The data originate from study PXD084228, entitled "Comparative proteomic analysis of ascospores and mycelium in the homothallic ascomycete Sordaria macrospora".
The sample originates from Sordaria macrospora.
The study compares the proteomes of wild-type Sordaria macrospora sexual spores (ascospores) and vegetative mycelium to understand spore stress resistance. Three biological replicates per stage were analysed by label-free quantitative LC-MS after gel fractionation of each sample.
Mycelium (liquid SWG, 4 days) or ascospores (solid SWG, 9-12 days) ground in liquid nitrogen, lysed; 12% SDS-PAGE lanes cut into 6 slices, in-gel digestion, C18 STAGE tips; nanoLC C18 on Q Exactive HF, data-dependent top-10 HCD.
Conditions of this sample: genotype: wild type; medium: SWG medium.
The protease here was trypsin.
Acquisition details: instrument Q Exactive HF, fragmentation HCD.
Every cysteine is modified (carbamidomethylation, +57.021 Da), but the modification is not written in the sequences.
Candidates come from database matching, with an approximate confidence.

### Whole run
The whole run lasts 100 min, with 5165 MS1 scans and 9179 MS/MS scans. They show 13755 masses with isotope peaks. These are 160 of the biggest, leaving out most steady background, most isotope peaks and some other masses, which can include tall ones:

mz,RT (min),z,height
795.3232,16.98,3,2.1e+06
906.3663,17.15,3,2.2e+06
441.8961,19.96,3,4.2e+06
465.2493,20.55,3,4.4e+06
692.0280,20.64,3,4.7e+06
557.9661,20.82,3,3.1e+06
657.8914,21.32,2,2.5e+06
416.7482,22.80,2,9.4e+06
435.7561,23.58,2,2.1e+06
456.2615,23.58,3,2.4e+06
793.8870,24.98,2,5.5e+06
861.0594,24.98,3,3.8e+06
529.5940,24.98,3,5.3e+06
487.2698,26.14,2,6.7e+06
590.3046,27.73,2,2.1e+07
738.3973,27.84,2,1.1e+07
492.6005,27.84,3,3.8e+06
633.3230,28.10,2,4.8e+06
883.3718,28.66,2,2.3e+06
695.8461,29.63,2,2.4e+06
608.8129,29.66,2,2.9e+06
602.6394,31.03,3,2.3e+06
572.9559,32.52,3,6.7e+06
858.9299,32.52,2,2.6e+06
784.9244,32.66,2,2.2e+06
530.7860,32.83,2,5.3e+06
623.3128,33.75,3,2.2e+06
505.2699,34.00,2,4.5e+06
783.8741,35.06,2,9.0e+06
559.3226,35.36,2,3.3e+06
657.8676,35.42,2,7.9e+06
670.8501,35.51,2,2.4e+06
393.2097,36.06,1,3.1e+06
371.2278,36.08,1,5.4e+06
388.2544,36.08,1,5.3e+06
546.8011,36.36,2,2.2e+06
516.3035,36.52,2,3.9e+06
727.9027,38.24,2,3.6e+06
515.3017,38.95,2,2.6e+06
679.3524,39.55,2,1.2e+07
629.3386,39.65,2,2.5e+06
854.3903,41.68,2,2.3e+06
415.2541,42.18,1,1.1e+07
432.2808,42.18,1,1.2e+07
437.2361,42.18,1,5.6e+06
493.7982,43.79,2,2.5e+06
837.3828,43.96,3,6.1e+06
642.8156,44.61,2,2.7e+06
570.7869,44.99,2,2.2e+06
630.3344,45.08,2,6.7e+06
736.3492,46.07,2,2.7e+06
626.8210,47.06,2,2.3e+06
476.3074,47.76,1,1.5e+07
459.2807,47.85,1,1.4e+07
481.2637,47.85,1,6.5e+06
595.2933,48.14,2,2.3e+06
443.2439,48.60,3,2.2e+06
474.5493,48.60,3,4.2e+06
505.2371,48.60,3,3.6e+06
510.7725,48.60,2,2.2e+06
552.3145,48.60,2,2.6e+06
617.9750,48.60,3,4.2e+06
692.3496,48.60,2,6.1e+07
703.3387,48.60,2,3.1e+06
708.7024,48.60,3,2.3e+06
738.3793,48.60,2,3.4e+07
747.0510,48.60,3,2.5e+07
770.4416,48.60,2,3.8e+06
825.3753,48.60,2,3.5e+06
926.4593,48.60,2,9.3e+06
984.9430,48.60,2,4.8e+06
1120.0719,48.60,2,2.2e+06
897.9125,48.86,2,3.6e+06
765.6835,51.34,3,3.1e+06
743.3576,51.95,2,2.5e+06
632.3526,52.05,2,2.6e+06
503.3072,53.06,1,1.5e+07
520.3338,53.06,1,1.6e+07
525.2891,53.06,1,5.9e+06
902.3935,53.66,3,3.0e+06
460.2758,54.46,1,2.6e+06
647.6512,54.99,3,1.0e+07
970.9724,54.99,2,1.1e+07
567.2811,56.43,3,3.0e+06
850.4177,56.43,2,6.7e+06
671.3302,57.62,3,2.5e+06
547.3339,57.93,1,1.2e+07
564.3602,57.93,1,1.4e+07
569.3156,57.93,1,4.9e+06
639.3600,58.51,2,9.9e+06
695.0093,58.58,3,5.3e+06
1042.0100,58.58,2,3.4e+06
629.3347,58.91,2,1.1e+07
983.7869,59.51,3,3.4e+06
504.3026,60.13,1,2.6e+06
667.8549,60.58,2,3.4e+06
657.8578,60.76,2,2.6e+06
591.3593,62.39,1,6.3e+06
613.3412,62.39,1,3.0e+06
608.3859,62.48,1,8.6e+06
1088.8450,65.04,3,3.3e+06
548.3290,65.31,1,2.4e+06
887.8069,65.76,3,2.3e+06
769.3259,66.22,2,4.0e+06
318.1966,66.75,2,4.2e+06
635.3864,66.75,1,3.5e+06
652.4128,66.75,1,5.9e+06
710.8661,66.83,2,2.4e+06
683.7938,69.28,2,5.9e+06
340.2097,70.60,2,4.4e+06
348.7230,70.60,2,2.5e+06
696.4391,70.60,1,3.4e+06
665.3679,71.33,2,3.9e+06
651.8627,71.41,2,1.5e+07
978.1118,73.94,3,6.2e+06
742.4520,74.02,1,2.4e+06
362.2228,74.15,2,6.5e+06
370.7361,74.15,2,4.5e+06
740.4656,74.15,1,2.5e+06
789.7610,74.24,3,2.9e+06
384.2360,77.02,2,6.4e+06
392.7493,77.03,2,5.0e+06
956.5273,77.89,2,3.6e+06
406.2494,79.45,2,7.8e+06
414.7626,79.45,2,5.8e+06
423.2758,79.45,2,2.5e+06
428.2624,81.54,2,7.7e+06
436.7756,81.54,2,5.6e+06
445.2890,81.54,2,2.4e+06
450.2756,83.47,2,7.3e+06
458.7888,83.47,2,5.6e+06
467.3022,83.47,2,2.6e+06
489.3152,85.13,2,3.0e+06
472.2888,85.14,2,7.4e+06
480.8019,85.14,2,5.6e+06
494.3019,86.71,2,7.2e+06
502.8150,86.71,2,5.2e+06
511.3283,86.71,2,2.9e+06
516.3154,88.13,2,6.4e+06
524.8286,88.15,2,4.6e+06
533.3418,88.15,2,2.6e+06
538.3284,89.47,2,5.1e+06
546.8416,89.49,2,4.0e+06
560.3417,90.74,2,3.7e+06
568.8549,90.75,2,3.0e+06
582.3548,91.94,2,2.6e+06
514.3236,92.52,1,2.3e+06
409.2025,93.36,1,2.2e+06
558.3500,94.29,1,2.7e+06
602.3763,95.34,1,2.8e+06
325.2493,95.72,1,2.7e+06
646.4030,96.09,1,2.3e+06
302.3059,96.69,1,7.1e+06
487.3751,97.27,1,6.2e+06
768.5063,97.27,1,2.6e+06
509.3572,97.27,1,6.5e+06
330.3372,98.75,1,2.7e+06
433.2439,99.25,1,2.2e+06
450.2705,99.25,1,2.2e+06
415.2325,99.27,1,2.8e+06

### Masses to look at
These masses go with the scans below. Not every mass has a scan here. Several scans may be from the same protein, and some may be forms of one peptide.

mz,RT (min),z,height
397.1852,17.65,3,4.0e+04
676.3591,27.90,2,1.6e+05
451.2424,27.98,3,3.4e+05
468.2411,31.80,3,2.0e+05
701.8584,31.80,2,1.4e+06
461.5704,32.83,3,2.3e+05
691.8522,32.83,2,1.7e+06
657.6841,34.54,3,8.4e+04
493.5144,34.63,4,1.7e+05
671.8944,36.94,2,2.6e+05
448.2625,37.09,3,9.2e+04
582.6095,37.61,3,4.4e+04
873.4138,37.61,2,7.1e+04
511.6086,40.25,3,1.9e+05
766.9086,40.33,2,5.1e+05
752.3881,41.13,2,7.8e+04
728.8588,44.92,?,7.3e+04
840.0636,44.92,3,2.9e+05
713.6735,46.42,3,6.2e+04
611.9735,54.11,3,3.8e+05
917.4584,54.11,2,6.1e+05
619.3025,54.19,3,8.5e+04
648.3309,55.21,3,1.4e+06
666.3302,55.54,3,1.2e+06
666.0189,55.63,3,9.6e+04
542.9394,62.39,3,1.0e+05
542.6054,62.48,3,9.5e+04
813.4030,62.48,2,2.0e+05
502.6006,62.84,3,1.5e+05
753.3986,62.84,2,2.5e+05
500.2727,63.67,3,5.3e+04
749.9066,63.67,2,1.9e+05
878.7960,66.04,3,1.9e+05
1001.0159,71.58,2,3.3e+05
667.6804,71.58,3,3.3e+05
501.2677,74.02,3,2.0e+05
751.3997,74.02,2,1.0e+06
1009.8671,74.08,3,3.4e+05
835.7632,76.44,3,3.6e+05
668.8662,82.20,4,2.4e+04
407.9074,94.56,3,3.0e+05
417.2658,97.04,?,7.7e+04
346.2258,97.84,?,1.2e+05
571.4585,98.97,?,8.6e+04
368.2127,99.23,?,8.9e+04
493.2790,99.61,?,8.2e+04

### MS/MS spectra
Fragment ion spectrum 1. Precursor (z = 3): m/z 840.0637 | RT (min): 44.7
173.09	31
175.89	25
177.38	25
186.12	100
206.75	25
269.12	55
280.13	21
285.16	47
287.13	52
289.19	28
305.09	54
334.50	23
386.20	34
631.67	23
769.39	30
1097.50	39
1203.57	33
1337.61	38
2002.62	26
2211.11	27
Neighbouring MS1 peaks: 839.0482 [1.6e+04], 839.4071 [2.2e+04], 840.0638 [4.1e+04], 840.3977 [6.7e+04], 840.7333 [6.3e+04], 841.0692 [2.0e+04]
Matched peaks: b2 173.09, b3-H2O 269.12, NVA internal 285.16, b3 287.13, y3 289.19, b4 386.20, y7 769.39, y11 1203.57
Proposed sequence: ATNVANVEESGDKAYAEGFFEAAK (strong)
Source protein: Clathrin heavy chain (SMACR_05963, A0A8S8ZQY1)

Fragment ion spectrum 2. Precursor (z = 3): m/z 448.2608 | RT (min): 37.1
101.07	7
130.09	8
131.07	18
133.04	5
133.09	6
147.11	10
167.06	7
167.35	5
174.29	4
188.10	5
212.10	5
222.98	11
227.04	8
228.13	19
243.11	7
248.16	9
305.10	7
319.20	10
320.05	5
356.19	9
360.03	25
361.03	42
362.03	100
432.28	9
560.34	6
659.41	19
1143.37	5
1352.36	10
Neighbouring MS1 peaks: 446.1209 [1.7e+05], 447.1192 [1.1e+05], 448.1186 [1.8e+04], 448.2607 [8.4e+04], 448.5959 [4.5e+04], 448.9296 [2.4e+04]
Matched peaks: a1 101.07, y1-NH3 130.09, y1 147.11, b2 243.11, y2 248.16, y3 319.20, b3 356.19, y4 432.28, y5 560.34, y6 659.41
Proposed sequence: QNLQTVVQIATK (very strong)
Source protein: Clathrin heavy chain (SMACR_05963, A0A8S8ZQY1)

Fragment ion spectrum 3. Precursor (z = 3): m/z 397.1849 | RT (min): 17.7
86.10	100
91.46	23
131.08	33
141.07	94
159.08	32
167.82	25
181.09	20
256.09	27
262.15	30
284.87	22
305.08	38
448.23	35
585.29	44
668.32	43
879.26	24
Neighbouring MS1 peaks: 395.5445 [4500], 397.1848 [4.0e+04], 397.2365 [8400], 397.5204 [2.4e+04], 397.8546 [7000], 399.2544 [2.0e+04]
Matched peaks: immonium L/I 86.10, a2 159.08, b3-H2O 256.09, y2 262.15, y3 448.23, y4 585.29, y5-CH4SO 668.32
Proposed sequence: ADSAIM[+15.9949]HWSR (strong)
Source protein: Clathrin heavy chain (SMACR_05963, A0A8S8ZQY1)

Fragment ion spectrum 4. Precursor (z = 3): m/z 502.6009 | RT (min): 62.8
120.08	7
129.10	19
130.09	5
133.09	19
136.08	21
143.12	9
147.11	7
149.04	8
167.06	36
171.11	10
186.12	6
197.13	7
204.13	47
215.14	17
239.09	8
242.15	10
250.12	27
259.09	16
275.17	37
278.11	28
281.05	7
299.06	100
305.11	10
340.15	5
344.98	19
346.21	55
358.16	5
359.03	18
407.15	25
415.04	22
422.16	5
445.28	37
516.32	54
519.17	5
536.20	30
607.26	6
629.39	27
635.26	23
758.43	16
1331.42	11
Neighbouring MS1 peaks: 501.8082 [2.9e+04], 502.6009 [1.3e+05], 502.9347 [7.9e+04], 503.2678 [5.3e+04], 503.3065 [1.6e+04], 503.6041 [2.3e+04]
Matched peaks: y1-H2O 129.10, y1-NH3 130.09, immonium Y 136.08, AV-CO internal 143.12, y1 147.11, AV internal 171.11, y2-H2O 186.12, y2 204.13, AVA internal 242.15, a2 250.12, EE internal 259.09, y3 275.17, b2 278.11, y4 346.21, b3 407.15, YEE internal 422.16, y5 445.28, y6 516.32, b4-NH3 519.17, b4 536.20, y7 629.39, b5 635.26, y8 758.43
Proposed sequence: NYEEVIEIAVAAGK (very strong)
Source protein: Clathrin heavy chain (SMACR_05963, A0A8S8ZQY1)

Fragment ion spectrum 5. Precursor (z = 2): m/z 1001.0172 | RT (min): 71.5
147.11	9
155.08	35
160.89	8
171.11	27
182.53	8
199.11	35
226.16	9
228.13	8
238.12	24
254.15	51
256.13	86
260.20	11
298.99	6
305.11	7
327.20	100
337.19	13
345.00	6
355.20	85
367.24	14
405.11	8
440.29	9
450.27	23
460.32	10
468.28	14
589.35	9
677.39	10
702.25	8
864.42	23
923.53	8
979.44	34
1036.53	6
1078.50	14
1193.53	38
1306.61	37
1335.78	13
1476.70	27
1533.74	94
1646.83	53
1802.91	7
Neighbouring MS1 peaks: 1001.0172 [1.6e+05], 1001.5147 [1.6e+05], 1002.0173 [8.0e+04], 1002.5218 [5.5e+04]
Matched peaks: y1 147.11, PG internal 155.08, a2 171.11, b2 199.11, a3 228.13, b3-H2O 238.12, PGV internal 254.15, b3 256.13, y2 260.20, a4 327.20, b4-H2O 337.19, b4 355.20, CDE internal 405.11, a5 440.29, b5-H2O 450.27, y4 460.32, b5 468.28, y5 589.35, b8-H2O 677.39, y7 864.42, b10 923.53, y8 979.44, y9 1078.50, y10 1193.53, y11 1306.61, y13 1476.70, y14 1533.74, y15 1646.83, y17 1802.91
Proposed sequence: TPGVIGGLLDVDCDESIIK (very strong)
Source protein: Clathrin heavy chain (SMACR_05963, A0A8S8ZQY1)

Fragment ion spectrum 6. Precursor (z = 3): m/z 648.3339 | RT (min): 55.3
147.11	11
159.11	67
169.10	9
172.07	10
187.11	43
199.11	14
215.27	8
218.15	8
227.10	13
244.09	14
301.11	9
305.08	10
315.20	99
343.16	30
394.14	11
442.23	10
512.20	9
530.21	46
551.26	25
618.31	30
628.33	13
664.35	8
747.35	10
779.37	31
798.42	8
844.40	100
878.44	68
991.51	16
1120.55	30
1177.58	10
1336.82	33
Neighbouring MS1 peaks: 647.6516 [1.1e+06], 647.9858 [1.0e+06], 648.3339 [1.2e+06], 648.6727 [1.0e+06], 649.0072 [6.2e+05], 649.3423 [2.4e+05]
Matched peaks: y1 147.11, a2 159.11, b2-H2O 169.10, b2 187.11, PE-CO internal 199.11, y2 218.15, PE internal 227.10, DQ internal 244.09, y3 315.20, VDQ internal 343.16, VVDQ internal 442.23, PESTD internal 530.21, y6 618.31, b6 628.33, y7 747.35, y8 844.40
Proposed sequence: SVVDQVISTAVPESTDPAK (strong)
Source protein: Clathrin heavy chain (SMACR_05963, A0A8S8ZQY1)

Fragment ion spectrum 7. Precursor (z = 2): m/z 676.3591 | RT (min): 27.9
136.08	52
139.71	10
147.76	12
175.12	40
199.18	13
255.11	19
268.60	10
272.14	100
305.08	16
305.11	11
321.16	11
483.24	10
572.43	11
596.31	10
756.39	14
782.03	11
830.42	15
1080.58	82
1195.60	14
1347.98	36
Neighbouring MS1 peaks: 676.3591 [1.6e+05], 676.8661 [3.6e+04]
Matched peaks: immonium Y 136.08, y1 175.12, b2-NH3 255.11, b2 272.14, y2-NH3 321.16, b4 483.24, b5 596.31, b7 830.42, y9 1080.58, y10 1195.60
Proposed sequence: RDPNLAYIAYR (very strong)
Source protein: Clathrin heavy chain (SMACR_05963, A0A8S8ZQY1)

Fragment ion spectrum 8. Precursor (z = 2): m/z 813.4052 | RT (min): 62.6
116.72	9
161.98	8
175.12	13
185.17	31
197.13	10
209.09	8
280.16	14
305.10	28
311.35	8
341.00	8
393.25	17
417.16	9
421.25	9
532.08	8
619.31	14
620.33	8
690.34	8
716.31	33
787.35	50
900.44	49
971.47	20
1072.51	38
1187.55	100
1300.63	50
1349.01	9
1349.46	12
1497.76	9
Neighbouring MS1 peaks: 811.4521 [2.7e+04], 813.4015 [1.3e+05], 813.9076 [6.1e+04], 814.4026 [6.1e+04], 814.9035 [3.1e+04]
Matched peaks: y1 175.12, PV internal 197.13, b2-H2O 209.09, y5 716.31, y6 787.35, y7 900.44, y8 971.47, y9 1072.51, y10 1187.55, y11 1300.63
Proposed sequence: EPVIDTALAFCYAR (very strong)
Source protein: Clathrin heavy chain (SMACR_05963, A0A8S8ZQY1)

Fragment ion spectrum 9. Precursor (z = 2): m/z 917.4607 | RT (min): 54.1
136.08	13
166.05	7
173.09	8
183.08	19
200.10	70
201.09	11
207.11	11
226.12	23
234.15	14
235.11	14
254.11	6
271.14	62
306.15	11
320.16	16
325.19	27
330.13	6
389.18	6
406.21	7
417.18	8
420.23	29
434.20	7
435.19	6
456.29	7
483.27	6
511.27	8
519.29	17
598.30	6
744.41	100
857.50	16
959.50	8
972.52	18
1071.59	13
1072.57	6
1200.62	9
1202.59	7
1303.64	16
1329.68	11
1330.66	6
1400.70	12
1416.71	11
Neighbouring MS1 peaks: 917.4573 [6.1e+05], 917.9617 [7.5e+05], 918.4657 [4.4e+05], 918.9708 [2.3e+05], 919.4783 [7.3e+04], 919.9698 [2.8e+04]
Matched peaks: immonium Y 136.08, AE-CO internal 173.09, b2-NH3 183.08, b2 200.10, AE internal 201.09, AY-CO internal 207.11, PQ internal 226.12, y2 234.15, AY internal 235.11, b3-NH3 254.11, b3 271.14, AYA internal 306.15, PQV internal 325.19, AEE internal 330.13, a4 406.21, b4-NH3 417.18, y3 420.23, b4 434.20, AYAE internal 435.19, PQVW internal 511.27, y4 519.29, PQVWS internal 598.30, y6 744.41, y7 857.50, y8 972.52, y9 1071.59, y10 1200.62, y11 1329.68, y12 1400.70
Proposed sequence: AQAYAEEVDIPQVWSK (very strong)
Source protein: Clathrin heavy chain (SMACR_05963, A0A8S8ZQY1)

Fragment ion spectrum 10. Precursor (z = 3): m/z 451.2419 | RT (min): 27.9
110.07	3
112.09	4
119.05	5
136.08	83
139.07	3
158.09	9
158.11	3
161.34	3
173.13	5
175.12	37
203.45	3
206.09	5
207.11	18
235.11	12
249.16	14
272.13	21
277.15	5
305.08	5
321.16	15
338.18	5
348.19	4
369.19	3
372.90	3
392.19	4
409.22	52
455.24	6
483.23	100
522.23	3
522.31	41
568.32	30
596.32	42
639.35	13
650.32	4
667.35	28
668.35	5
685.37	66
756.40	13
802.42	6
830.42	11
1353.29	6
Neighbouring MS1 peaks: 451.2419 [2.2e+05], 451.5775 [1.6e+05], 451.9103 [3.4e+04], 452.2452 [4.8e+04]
The same neutral mass as scan 7, in a different charge state and at about the same time. Recurring here: that scan's b2, b4, b5, b7 and y1.
Matched peaks: immonium R-NH3 112.09, immonium Y 136.08, y1-NH3 158.09, y1 175.12, AY-CO internal 207.11, AY internal 235.11, YI-CO internal 249.16, b2 272.13, YI internal 277.15, y2-NH3 321.16, y2 338.18, LAY internal 348.19, b3 369.19, y3-NH3 392.19, y3 409.22, a4 455.24, b4 483.23, y4 522.31, a5 568.32, b5 596.32, a6 639.35, b6-NH3 650.32, b6 667.35, y5 685.37, y6 756.40, a7 802.42, b7 830.42
Proposed sequence: RDPNLAYIAYR (very strong)
Source protein: Clathrin heavy chain (SMACR_05963, A0A8S8ZQY1)

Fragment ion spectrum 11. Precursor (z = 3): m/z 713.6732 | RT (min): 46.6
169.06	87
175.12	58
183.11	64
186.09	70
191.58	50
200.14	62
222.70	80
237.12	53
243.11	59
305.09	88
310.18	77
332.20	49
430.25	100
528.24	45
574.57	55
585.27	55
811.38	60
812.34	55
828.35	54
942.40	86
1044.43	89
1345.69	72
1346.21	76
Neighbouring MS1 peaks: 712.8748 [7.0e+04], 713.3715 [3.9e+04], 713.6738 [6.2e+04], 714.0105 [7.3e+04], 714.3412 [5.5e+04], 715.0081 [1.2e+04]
Matched peaks: b2-NH3 169.06, b2 186.09, y2 310.18, b5 528.24, y4 585.27, y6 828.35, y7 942.40
Proposed sequence: GQNDLELVNITNENQM[+15.9949]YK (strong)
Source protein: Clathrin heavy chain (SMACR_05963, A0A8S8ZQY1)

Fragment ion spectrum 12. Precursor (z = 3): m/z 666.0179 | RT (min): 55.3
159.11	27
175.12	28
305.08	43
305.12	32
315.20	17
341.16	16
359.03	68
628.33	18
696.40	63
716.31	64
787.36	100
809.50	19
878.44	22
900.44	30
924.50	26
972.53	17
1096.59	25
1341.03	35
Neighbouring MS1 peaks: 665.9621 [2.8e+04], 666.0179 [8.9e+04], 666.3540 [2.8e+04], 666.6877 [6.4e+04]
Against scan 8, the neutral mass is about 370.24 Da heavier. Shared peaks include that scan's y1, y5, y6 and y7.
Matched peaks: y1 175.12, b6 696.40, y5 716.31, y6 787.36, b7 809.50, y7 900.44, b8 924.50, b10 1096.59
Proposed sequence: TLREPVIDTALAFCYAR (strong)
Source protein: Clathrin heavy chain (SMACR_05963, A0A8S8ZQY1)

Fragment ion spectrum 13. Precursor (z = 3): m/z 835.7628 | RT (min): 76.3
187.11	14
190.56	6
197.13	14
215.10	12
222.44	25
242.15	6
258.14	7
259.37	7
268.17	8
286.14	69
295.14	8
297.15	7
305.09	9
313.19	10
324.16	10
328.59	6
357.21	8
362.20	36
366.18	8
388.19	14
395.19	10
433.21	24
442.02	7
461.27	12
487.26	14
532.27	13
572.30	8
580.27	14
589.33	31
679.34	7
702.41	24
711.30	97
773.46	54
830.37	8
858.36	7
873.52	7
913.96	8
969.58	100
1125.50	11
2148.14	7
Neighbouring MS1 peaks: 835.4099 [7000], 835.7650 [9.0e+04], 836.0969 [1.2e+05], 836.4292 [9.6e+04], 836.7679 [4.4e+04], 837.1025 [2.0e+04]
Matched peaks: VS internal 187.11, PV internal 197.13, VD internal 215.10, IQ internal 242.15, a3 258.14, PVA internal 268.17, b3 286.14, FF internal 295.14, AIQ internal 313.19, PPE internal 324.16, y3 362.20, PPEA internal 395.19, y4 461.27, b5 532.27, y5-NH3 572.30, y5 589.33, b6 679.34, y6 702.41, y7 773.46, y17^2+ 913.96, y9 969.58
Proposed sequence: AVDVFFPPEASNDFPVAIQVSQK (strong)
Source protein: Clathrin heavy chain (SMACR_05963, A0A8S8ZQY1)

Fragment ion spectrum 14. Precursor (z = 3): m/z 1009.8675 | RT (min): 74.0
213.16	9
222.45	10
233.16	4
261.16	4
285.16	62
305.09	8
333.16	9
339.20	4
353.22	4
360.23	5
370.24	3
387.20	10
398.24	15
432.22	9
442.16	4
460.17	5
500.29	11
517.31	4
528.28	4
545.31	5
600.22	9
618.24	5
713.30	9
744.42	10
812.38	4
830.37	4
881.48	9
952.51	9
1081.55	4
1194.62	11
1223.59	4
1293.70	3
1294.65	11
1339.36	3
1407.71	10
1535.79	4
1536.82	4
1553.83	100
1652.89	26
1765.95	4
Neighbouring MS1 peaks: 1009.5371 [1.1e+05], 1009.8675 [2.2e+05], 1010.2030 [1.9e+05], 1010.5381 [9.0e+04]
Matched peaks: VL internal 213.16, LF-CO internal 233.16, LF internal 261.16, b3 285.16, VLF internal 360.23, a4 370.24, b4 398.24, a5 517.31, b5-NH3 528.28, b5 545.31, y7 744.42, y8 881.48, y9 952.51, y10 1081.55, y11 1194.62, y12 1293.70, y14-H2O 1535.79, y14-NH3 1536.82, y14 1553.83, y15 1652.89, y16 1765.95
Proposed sequence: GQVLFVSADENTIVPYVLEAHGNELAIK via the M+1 peak (moderate); alternatively GQVLFVSADEN[+0.9840]TIVPYVLEAHGNELAIK (very weak)
Source protein: Clathrin heavy chain (SMACR_05963, A0A8S8ZQY1)

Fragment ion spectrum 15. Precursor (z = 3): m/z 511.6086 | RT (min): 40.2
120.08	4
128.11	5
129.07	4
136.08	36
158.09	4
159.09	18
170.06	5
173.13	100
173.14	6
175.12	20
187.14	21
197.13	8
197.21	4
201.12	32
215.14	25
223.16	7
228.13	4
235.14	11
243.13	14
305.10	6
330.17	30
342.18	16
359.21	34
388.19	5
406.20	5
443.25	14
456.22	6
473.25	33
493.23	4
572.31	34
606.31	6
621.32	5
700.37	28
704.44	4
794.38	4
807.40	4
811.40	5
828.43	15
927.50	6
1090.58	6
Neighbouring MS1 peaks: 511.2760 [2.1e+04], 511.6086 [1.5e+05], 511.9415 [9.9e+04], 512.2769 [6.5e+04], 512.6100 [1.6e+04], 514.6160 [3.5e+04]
Matched peaks: immonium Y 136.08, y1-NH3 158.09, a2 173.13, y1 175.12, b2 201.12, IE-CO internal 215.14, VQ internal 228.13, IE internal 243.13, b3 330.17, y3-NH3 342.18, y3 359.21, EIY-H2O internal 388.19, EIY internal 406.20, b4 443.25, y4-NH3 456.22, y4 473.25, y5 572.31, b5 606.31, y6 700.37, y7-NH3 811.40, y7 828.43, y8 927.50, y9 1090.58
Proposed sequence: SIEIYVQQVNPSR (very strong)
Source protein: Clathrin heavy chain (SMACR_05963, A0A8S8ZQY1)

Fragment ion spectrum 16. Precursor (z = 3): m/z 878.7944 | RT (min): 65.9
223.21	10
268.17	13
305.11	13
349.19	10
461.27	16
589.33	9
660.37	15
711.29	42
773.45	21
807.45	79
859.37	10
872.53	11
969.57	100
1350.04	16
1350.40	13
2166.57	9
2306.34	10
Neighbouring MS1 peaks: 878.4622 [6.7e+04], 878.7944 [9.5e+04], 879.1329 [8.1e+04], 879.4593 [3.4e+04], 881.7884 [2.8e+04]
Matched peaks: PVA internal 268.17, y4 461.27, y5 589.33, b6 660.37, y7 773.45, b7 807.45, y8 872.53, y9 969.57
Proposed sequence: KAVDVFFPPEASNDFPVAIQVSQK via the M+1 peak (strong)
Source protein: Clathrin heavy chain (SMACR_05963, A0A8S8ZQY1)

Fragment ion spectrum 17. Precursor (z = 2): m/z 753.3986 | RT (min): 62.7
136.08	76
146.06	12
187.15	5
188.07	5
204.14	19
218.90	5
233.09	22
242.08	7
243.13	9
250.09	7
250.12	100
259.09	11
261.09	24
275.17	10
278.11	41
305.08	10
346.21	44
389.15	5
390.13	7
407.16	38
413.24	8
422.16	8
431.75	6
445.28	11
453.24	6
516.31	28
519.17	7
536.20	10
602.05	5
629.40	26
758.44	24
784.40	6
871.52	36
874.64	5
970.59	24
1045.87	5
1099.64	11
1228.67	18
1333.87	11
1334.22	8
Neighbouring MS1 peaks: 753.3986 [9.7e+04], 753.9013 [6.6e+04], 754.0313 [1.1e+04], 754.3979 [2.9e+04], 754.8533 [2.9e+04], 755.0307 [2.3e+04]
The same neutral mass as scan 4, in a different charge state and at about the same time. The peaks in common include scan 4's b4, y2, y3, y4, y5, y6, y7 and y8.
Matched peaks: immonium Y 136.08, y2 204.14, IE internal 243.13, a2 250.12, EE internal 259.09, b2-NH3 261.09, y3 275.17, b2 278.11, y4 346.21, b3-H2O 389.15, b3-NH3 390.13, b3 407.16, EIAV internal 413.24, YEE internal 422.16, y5 445.28, y6 516.31, b4-NH3 519.17, b4 536.20, y7 629.40, y8 758.44, y9 871.52, y10 970.59, y11 1099.64, y12 1228.67
Proposed sequence: NYEEVIEIAVAAGK (very strong)
Source protein: Clathrin heavy chain (SMACR_05963, A0A8S8ZQY1)

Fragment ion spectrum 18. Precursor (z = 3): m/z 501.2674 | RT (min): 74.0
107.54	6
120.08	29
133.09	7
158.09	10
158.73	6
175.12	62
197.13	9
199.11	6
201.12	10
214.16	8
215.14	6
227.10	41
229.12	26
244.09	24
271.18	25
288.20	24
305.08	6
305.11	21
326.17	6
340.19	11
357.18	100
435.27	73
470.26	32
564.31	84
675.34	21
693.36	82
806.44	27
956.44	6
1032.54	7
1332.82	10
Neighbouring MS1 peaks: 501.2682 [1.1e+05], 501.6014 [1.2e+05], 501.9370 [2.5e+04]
Matched peaks: immonium F 120.08, y1-NH3 158.09, y1 175.12, PE-CO internal 199.11, a2 201.12, PE internal 227.10, b2 229.12, DQ internal 244.09, y2-NH3 271.18, y2 288.20, LPE internal 340.19, b3 357.18, y3 435.27, b4 470.26, y4 564.31, y5-H2O 675.34, y5 693.36, y6 806.44, y8 1032.54
Proposed sequence: LDQLPELEEFLR (very strong)
Source protein: Clathrin heavy chain (SMACR_05963, A0A8S8ZQY1)

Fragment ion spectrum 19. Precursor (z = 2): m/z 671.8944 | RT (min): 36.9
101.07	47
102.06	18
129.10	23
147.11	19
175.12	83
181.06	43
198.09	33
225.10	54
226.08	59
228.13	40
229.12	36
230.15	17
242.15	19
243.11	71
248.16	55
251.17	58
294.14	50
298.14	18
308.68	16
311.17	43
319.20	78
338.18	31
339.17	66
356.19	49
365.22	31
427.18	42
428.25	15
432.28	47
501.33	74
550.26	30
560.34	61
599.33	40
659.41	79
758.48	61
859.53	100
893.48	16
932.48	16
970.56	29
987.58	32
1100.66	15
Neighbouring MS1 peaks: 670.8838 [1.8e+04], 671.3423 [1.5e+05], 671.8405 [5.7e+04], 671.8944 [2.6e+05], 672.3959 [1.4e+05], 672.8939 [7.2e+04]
The same neutral mass as scan 2, at another charge and at about the same time. Recurring here: scan 2's b2, b3, y1, y2, y3, y4, y5 and y6.
Matched peaks: a1 101.07, y1-H2O 129.10, y1 147.11, b2-H2O 225.10, b2-NH3 226.08, NL internal 228.13, y2-H2O 230.15, LQ internal 242.15, b2 243.11, y2 248.16, y3 319.20, b3-H2O 338.18, b3-NH3 339.17, b3 356.19, QTVV internal 428.25, y4 432.28, y5 560.34, y6 659.41, y7 758.48, y8 859.53, b8-H2O 893.48, y9-NH3 970.56, y9 987.58, y10 1100.66
Proposed sequence: QNLQTVVQIATK (strong)
Source protein: Clathrin heavy chain (SMACR_05963, A0A8S8ZQY1)

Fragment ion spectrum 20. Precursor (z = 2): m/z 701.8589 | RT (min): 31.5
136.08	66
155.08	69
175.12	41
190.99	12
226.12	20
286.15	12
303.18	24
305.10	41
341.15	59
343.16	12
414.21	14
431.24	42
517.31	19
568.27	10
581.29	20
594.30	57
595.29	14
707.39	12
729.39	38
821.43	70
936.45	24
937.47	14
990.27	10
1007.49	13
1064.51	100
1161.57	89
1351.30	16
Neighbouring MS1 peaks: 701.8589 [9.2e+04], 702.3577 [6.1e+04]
Matched peaks: immonium Y 136.08, PG internal 155.08, y1 175.12, PGA internal 226.12, y2-NH3 286.15, y2 303.18, PGAD internal 341.15, DNL internal 343.16, y3-NH3 414.21, y3 431.24, y10^2+ 581.29, y4 594.30, y5 707.39, y6 821.43, y7 936.45, y8 1007.49, y9 1064.51, y10 1161.57
Proposed sequence: AGLPGADNLYQQR (very strong)
Source protein: Clathrin heavy chain (SMACR_05963, A0A8S8ZQY1)

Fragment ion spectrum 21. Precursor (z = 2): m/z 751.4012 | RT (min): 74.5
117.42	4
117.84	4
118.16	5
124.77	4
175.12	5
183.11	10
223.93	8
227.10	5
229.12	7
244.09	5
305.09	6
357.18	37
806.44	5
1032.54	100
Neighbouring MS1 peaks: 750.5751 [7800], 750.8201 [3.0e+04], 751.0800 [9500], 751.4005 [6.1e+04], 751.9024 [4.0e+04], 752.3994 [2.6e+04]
The same neutral mass as scan 18, in a different charge state. The peaks in common include that scan's b2, b3, y1, y6 and y8.
Matched peaks: y1 175.12, PE internal 227.10, b2 229.12, DQ internal 244.09, b3 357.18, y6 806.44, y8 1032.54
Proposed sequence: LDQLPELEEFLR (strong)
Source protein: Clathrin heavy chain (SMACR_05963, A0A8S8ZQY1)

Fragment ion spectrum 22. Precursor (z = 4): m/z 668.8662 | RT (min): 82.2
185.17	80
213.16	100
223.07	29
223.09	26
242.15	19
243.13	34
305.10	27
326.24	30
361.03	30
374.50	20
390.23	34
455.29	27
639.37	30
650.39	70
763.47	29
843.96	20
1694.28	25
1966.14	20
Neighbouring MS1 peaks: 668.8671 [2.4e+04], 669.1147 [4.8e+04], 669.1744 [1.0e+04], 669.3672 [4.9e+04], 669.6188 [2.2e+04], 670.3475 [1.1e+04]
Matched peaks: a2 185.17, b2 213.16, LQ internal 242.15, LE internal 243.13, b3 326.24, y4 390.23, b4 455.29, b6 639.37, y6 650.39, y7 763.47
Proposed sequence: IVLEPSPFSDNQNLQNLLIFTAAK (strong)
Source protein: Clathrin heavy chain (SMACR_05963, A0A8S8ZQY1)

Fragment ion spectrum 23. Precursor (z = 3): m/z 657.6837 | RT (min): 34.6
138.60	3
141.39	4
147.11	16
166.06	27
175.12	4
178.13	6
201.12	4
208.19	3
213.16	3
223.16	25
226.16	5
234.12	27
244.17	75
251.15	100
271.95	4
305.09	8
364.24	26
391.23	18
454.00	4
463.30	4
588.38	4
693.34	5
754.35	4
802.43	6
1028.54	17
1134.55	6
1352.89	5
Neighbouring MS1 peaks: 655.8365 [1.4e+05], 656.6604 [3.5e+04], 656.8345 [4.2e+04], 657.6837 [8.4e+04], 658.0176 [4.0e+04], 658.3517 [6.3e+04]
Matched peaks: y1 147.11, IV internal 213.16, a2 223.16, y2-H2O 226.16, y2 244.17, b2 251.15, b3 364.24, y3 391.23, b4 463.30, y7 802.43, y9 1028.54
Proposed sequence: LHIVEVDHPETNPVFPK (very strong)
Source protein: Clathrin heavy chain (SMACR_05963, A0A8S8ZQY1)

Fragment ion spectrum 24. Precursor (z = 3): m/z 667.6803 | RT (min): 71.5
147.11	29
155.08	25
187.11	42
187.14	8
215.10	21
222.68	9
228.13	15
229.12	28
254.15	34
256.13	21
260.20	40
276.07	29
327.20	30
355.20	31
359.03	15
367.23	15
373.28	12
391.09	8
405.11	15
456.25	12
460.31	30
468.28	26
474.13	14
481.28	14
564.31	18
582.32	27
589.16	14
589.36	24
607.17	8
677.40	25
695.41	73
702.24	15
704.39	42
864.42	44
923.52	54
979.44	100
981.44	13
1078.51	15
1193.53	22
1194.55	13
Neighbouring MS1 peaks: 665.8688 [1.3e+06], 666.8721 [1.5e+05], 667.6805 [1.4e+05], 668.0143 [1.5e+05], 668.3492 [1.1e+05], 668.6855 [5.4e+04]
The same neutral mass as scan 5, in a different charge state and at about the same time. Shared peaks include scan 5's y1, y2, y4, y5, y7, y8, y9 and y10.
Matched peaks: y1 147.11, PG internal 155.08, DV-CO internal 187.11, y3^2+ 187.14, DV internal 215.10, a3 228.13, LD internal 229.12, PGV internal 254.15, b3 256.13, y2 260.20, DC internal 276.07, a4 327.20, b4 355.20, PGVI internal 367.23, y3 373.28, DCD internal 391.09, CDE internal 405.11, y4 460.31, b5 468.28, PGVIGG internal 481.28, b7-H2O 564.31, b7 582.32, y5 589.36, b8-H2O 677.40, b8 695.41, y6 704.39, y7 864.42, b10 923.52, y8 979.44, y9 1078.51, y10 1193.53
Proposed sequence: TPGVIGGLLDVDCDESIIK (very strong)
Source protein: Clathrin heavy chain (SMACR_05963, A0A8S8ZQY1)

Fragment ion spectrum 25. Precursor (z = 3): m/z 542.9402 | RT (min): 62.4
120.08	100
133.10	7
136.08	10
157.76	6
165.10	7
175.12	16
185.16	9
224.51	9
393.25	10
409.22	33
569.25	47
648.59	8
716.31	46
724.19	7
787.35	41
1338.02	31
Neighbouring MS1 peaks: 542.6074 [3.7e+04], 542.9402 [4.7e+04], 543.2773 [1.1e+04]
Matched peaks: immonium F 120.08, immonium Y 136.08, y1 175.12, y3 409.22, y4 569.25, y5 716.31, y6 787.35
Proposed sequence: EPVIDTALAFCYAR via the M+1 peak (strong)
Source protein: Clathrin heavy chain (SMACR_05963, A0A8S8ZQY1)

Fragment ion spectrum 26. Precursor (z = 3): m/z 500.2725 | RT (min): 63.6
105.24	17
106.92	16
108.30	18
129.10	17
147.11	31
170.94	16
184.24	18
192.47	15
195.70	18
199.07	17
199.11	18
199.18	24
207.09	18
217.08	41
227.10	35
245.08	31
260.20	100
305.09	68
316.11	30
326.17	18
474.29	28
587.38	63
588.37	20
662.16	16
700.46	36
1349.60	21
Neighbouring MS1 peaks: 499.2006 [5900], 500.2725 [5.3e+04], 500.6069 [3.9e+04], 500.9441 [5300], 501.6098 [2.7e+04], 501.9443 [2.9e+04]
Matched peaks: y1-H2O 129.10, y1 147.11, PE-CO internal 199.11, a2 217.08, PE internal 227.10, b2 245.08, y2 260.20, b3 316.11, y4 474.29, y5 587.38, y6 700.46
Proposed sequence: DEAASPEVIIVDLK (very strong)
Source protein: Clathrin heavy chain (SMACR_05963, A0A8S8ZQY1)

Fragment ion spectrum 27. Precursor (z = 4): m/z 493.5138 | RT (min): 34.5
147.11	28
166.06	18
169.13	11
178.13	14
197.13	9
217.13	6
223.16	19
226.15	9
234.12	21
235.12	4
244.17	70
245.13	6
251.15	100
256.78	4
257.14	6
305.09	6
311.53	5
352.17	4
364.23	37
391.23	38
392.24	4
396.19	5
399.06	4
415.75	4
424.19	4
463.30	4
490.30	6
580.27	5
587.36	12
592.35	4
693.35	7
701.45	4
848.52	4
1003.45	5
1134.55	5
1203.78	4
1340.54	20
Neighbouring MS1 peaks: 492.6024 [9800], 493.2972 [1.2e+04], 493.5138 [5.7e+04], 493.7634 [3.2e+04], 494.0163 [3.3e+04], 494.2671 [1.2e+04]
The same neutral mass as scan 23, in a different charge state and at about the same time. Recurring here: scan 23's b2, b3, b4, y1, y2 and y3.
Matched peaks: y1 147.11, PV-CO internal 169.13, PV internal 197.13, FP-CO internal 217.13, a2 223.16, y2-H2O 226.15, y2 244.17, FP internal 245.13, b2 251.15, b3 364.23, y3 391.23, b4 463.30, y4 490.30, b5 592.35
Proposed sequence: LHIVEVDHPETNPVFPK (very strong)
Source protein: Clathrin heavy chain (SMACR_05963, A0A8S8ZQY1)

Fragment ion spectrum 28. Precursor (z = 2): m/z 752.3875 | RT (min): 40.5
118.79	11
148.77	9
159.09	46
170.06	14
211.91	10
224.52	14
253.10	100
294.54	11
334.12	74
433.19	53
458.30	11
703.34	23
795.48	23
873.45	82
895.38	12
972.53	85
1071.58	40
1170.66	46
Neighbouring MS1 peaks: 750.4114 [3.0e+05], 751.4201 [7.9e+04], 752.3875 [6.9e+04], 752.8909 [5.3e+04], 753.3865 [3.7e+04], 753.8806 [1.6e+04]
Matched peaks: immonium W 159.09, b2 334.12, b3 433.19, y6 703.34, y8 873.45, y9 972.53, y10 1071.58, y11 1170.66
Proposed sequence: WM[+15.9949]VVVGISQQQGR (strong)
Source protein: Clathrin heavy chain (SMACR_05963, A0A8S8ZQY1)

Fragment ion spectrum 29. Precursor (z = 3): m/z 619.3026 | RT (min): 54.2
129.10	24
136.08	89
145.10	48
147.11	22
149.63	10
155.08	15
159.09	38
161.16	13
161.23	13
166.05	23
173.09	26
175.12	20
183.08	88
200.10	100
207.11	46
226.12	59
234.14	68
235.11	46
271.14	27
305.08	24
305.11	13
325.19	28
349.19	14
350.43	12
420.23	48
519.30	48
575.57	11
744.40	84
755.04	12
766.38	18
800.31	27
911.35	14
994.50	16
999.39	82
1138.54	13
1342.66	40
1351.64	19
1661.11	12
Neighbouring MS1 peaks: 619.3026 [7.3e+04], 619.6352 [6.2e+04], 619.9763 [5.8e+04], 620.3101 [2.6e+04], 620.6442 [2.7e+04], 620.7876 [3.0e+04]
Relative to scan 9, the neutral mass is about 21.98 Da heavier. The peaks in common include that scan's b2, b3, y2, y3, y4 and y6. Moved by the same mass: that scan's y8 to 994.50, y11 to 1351.64.
Matched peaks: y1-H2O 129.10, immonium Y 136.08, y1 147.11, immonium W 159.09, b2-NH3 183.08, b2 200.10, AY-CO internal 207.11, PQ internal 226.12, y2 234.14, AY internal 235.11, b3 271.14, PQV internal 325.19, y3 420.23, y4 519.30, y6 744.40, y8 994.50, b9 999.39, y11 1351.64
Proposed sequence: AQAYAEEVDIPQVWSK and a sodium ion in place of a proton (+21.982 Da), position not fixed by the fragments (strong)
Source protein: Clathrin heavy chain (SMACR_05963, A0A8S8ZQY1)

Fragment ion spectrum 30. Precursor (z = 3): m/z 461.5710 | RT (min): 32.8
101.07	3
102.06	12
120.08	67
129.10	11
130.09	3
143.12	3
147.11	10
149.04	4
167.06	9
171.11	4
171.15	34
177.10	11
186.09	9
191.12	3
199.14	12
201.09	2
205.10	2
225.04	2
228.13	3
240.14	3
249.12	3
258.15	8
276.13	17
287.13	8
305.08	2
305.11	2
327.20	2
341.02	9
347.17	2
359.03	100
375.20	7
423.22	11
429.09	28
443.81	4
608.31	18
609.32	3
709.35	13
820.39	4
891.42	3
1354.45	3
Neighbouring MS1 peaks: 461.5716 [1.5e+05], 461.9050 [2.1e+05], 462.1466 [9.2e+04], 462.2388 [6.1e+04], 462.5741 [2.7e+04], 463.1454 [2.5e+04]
Matched peaks: immonium Q 101.07, immonium E 102.06, immonium F 120.08, y1-H2O 129.10, y1-NH3 130.09, VA-CO internal 143.12, y1 147.11, VA internal 171.11, a2 171.15, GF-CO internal 177.10, GQ internal 186.09, b2 199.14, AE internal 201.09, GF internal 205.10, VAG internal 228.13, y2-H2O 258.15, TGQ internal 287.13, b4 327.20, VAGF internal 375.20, y3 423.22, y5 608.31, y6 709.35, y7-H2O 820.39, y8-H2O 891.42
Proposed sequence: VVAGFAETGQFEK (very strong)
Source protein: Clathrin heavy chain (SMACR_05963, A0A8S8ZQY1)

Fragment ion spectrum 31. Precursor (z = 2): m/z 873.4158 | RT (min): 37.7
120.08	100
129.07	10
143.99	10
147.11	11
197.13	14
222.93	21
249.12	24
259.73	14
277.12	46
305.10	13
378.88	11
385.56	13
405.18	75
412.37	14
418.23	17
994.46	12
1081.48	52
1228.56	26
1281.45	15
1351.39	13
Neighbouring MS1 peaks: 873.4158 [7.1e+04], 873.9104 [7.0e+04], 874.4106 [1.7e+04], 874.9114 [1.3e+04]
Matched peaks: immonium F 120.08, y1 147.11, a2 249.12, b2 277.12, b3 405.18, y4 418.23, y9 994.46, y10 1081.48, y11 1228.56
Proposed sequence: FEQLFSNGNYQEAAK (very strong)
Source protein: Clathrin heavy chain (SMACR_05963, A0A8S8ZQY1)

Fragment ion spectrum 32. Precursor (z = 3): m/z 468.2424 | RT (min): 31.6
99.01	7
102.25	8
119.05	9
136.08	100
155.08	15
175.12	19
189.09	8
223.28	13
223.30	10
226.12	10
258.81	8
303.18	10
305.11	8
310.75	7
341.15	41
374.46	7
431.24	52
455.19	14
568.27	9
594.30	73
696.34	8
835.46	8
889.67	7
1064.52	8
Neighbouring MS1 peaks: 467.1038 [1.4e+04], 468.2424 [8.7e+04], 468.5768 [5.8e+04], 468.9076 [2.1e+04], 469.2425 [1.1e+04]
Same neutral mass as scan 20, at another charge and at about the same time. The peaks in common include scan 20's y1, y2, y3, y4 and y9.
Matched peaks: immonium Y 136.08, PG internal 155.08, y1 175.12, PGA internal 226.12, y2 303.18, PGAD internal 341.15, y3 431.24, PGADN internal 455.19, PGADNL internal 568.27, y4 594.30, b8 696.34, y9 1064.52
Proposed sequence: AGLPGADNLYQQR (very strong)
Source protein: Clathrin heavy chain (SMACR_05963, A0A8S8ZQY1)

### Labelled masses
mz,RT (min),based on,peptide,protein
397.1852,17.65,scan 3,ADSAIM[+15.9949]HWSR,Clathrin heavy chain (A0A8S8ZQY1)
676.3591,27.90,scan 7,RDPNLAYIAYR,Clathrin heavy chain (A0A8S8ZQY1)
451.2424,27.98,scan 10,RDPNLAYIAYR,Clathrin heavy chain (A0A8S8ZQY1)
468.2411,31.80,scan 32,AGLPGADNLYQQR,Clathrin heavy chain (A0A8S8ZQY1)
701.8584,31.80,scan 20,AGLPGADNLYQQR,Clathrin heavy chain (A0A8S8ZQY1)
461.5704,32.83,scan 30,VVAGFAETGQFEK,Clathrin heavy chain (A0A8S8ZQY1)
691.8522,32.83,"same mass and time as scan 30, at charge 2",VVAGFAETGQFEK,Clathrin heavy chain (A0A8S8ZQY1)
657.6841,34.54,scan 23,LHIVEVDHPETNPVFPK,Clathrin heavy chain (A0A8S8ZQY1)
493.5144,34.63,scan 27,LHIVEVDHPETNPVFPK,Clathrin heavy chain (A0A8S8ZQY1)
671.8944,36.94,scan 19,QNLQTVVQIATK,Clathrin heavy chain (A0A8S8ZQY1)
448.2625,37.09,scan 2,QNLQTVVQIATK,Clathrin heavy chain (A0A8S8ZQY1)
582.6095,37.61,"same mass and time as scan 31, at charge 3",FEQLFSNGNYQEAAK,Clathrin heavy chain (A0A8S8ZQY1)
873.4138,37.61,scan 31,FEQLFSNGNYQEAAK,Clathrin heavy chain (A0A8S8ZQY1)
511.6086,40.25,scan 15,SIEIYVQQVNPSR,Clathrin heavy chain (A0A8S8ZQY1)
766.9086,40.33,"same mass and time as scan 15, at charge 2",SIEIYVQQVNPSR,Clathrin heavy chain (A0A8S8ZQY1)
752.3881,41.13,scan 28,WM[+15.9949]VVVGISQQQGR,Clathrin heavy chain (A0A8S8ZQY1)
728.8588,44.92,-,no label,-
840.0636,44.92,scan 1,ATNVANVEESGDKAYAEGFFEAAK,Clathrin heavy chain (A0A8S8ZQY1)
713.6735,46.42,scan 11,GQNDLELVNITNENQM[+15.9949]YK,Clathrin heavy chain (A0A8S8ZQY1)
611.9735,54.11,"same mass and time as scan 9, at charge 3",AQAYAEEVDIPQVWSK,Clathrin heavy chain (A0A8S8ZQY1)
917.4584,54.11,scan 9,AQAYAEEVDIPQVWSK,Clathrin heavy chain (A0A8S8ZQY1)
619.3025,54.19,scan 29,"AQAYAEEVDIPQVWSK and a sodium ion in place of a proton (+21.982 Da), position not fixed by the fragments",Clathrin heavy chain (A0A8S8ZQY1)
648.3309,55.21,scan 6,SVVDQVISTAVPESTDPAK,Clathrin heavy chain (A0A8S8ZQY1)
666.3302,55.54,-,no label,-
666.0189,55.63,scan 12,TLREPVIDTALAFCYAR,Clathrin heavy chain (A0A8S8ZQY1)
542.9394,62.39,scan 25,EPVIDTALAFCYAR via the M+1 peak,Clathrin heavy chain (A0A8S8ZQY1)
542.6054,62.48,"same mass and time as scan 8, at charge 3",EPVIDTALAFCYAR,Clathrin heavy chain (A0A8S8ZQY1)
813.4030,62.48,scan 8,EPVIDTALAFCYAR,Clathrin heavy chain (A0A8S8ZQY1)
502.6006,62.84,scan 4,NYEEVIEIAVAAGK,Clathrin heavy chain (A0A8S8ZQY1)
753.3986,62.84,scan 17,NYEEVIEIAVAAGK,Clathrin heavy chain (A0A8S8ZQY1)
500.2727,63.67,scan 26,DEAASPEVIIVDLK,Clathrin heavy chain (A0A8S8ZQY1)
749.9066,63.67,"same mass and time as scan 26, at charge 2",DEAASPEVIIVDLK,Clathrin heavy chain (A0A8S8ZQY1)
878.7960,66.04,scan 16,KAVDVFFPPEASNDFPVAIQVSQK via the M+1 peak,Clathrin heavy chain (A0A8S8ZQY1)
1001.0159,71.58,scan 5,TPGVIGGLLDVDCDESIIK,Clathrin heavy chain (A0A8S8ZQY1)
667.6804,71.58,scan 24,TPGVIGGLLDVDCDESIIK,Clathrin heavy chain (A0A8S8ZQY1)
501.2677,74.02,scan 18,LDQLPELEEFLR,Clathrin heavy chain (A0A8S8ZQY1)
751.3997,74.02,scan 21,LDQLPELEEFLR,Clathrin heavy chain (A0A8S8ZQY1)
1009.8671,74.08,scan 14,GQVLFVSADENTIVPYVLEAHGNELAIK via the M+1 peak (uncertain),Clathrin heavy chain (A0A8S8ZQY1)
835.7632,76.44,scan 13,AVDVFFPPEASNDFPVAIQVSQK,Clathrin heavy chain (A0A8S8ZQY1)
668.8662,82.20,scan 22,IVLEPSPFSDNQNLQNLLIFTAAK,Clathrin heavy chain (A0A8S8ZQY1)
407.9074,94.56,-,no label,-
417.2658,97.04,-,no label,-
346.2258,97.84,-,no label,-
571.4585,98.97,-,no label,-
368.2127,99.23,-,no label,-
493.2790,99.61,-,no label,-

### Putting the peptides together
- Scans 1, 2, 3, 4, 5, 6, 7, 8, 9, 10, 11, 12, 13, 14, 15, 16, 17, 18, 19, 20, 21, 22, 23, 24, 25, 26, 27, 28, 29, 30, 31 and 32: 23 peptides of Clathrin heavy chain (SMACR_05963, A0A8S8ZQY1). These scans cover residues 45-58, 70-79, 169-181, 233-273, 326-353, 358-385, 491-503, 684-695, 806-837, 920-930, 932-949, 977-995, 1019-1042, 1103-1118, 1144-1157 and 1171-1223 of its 1678 residues.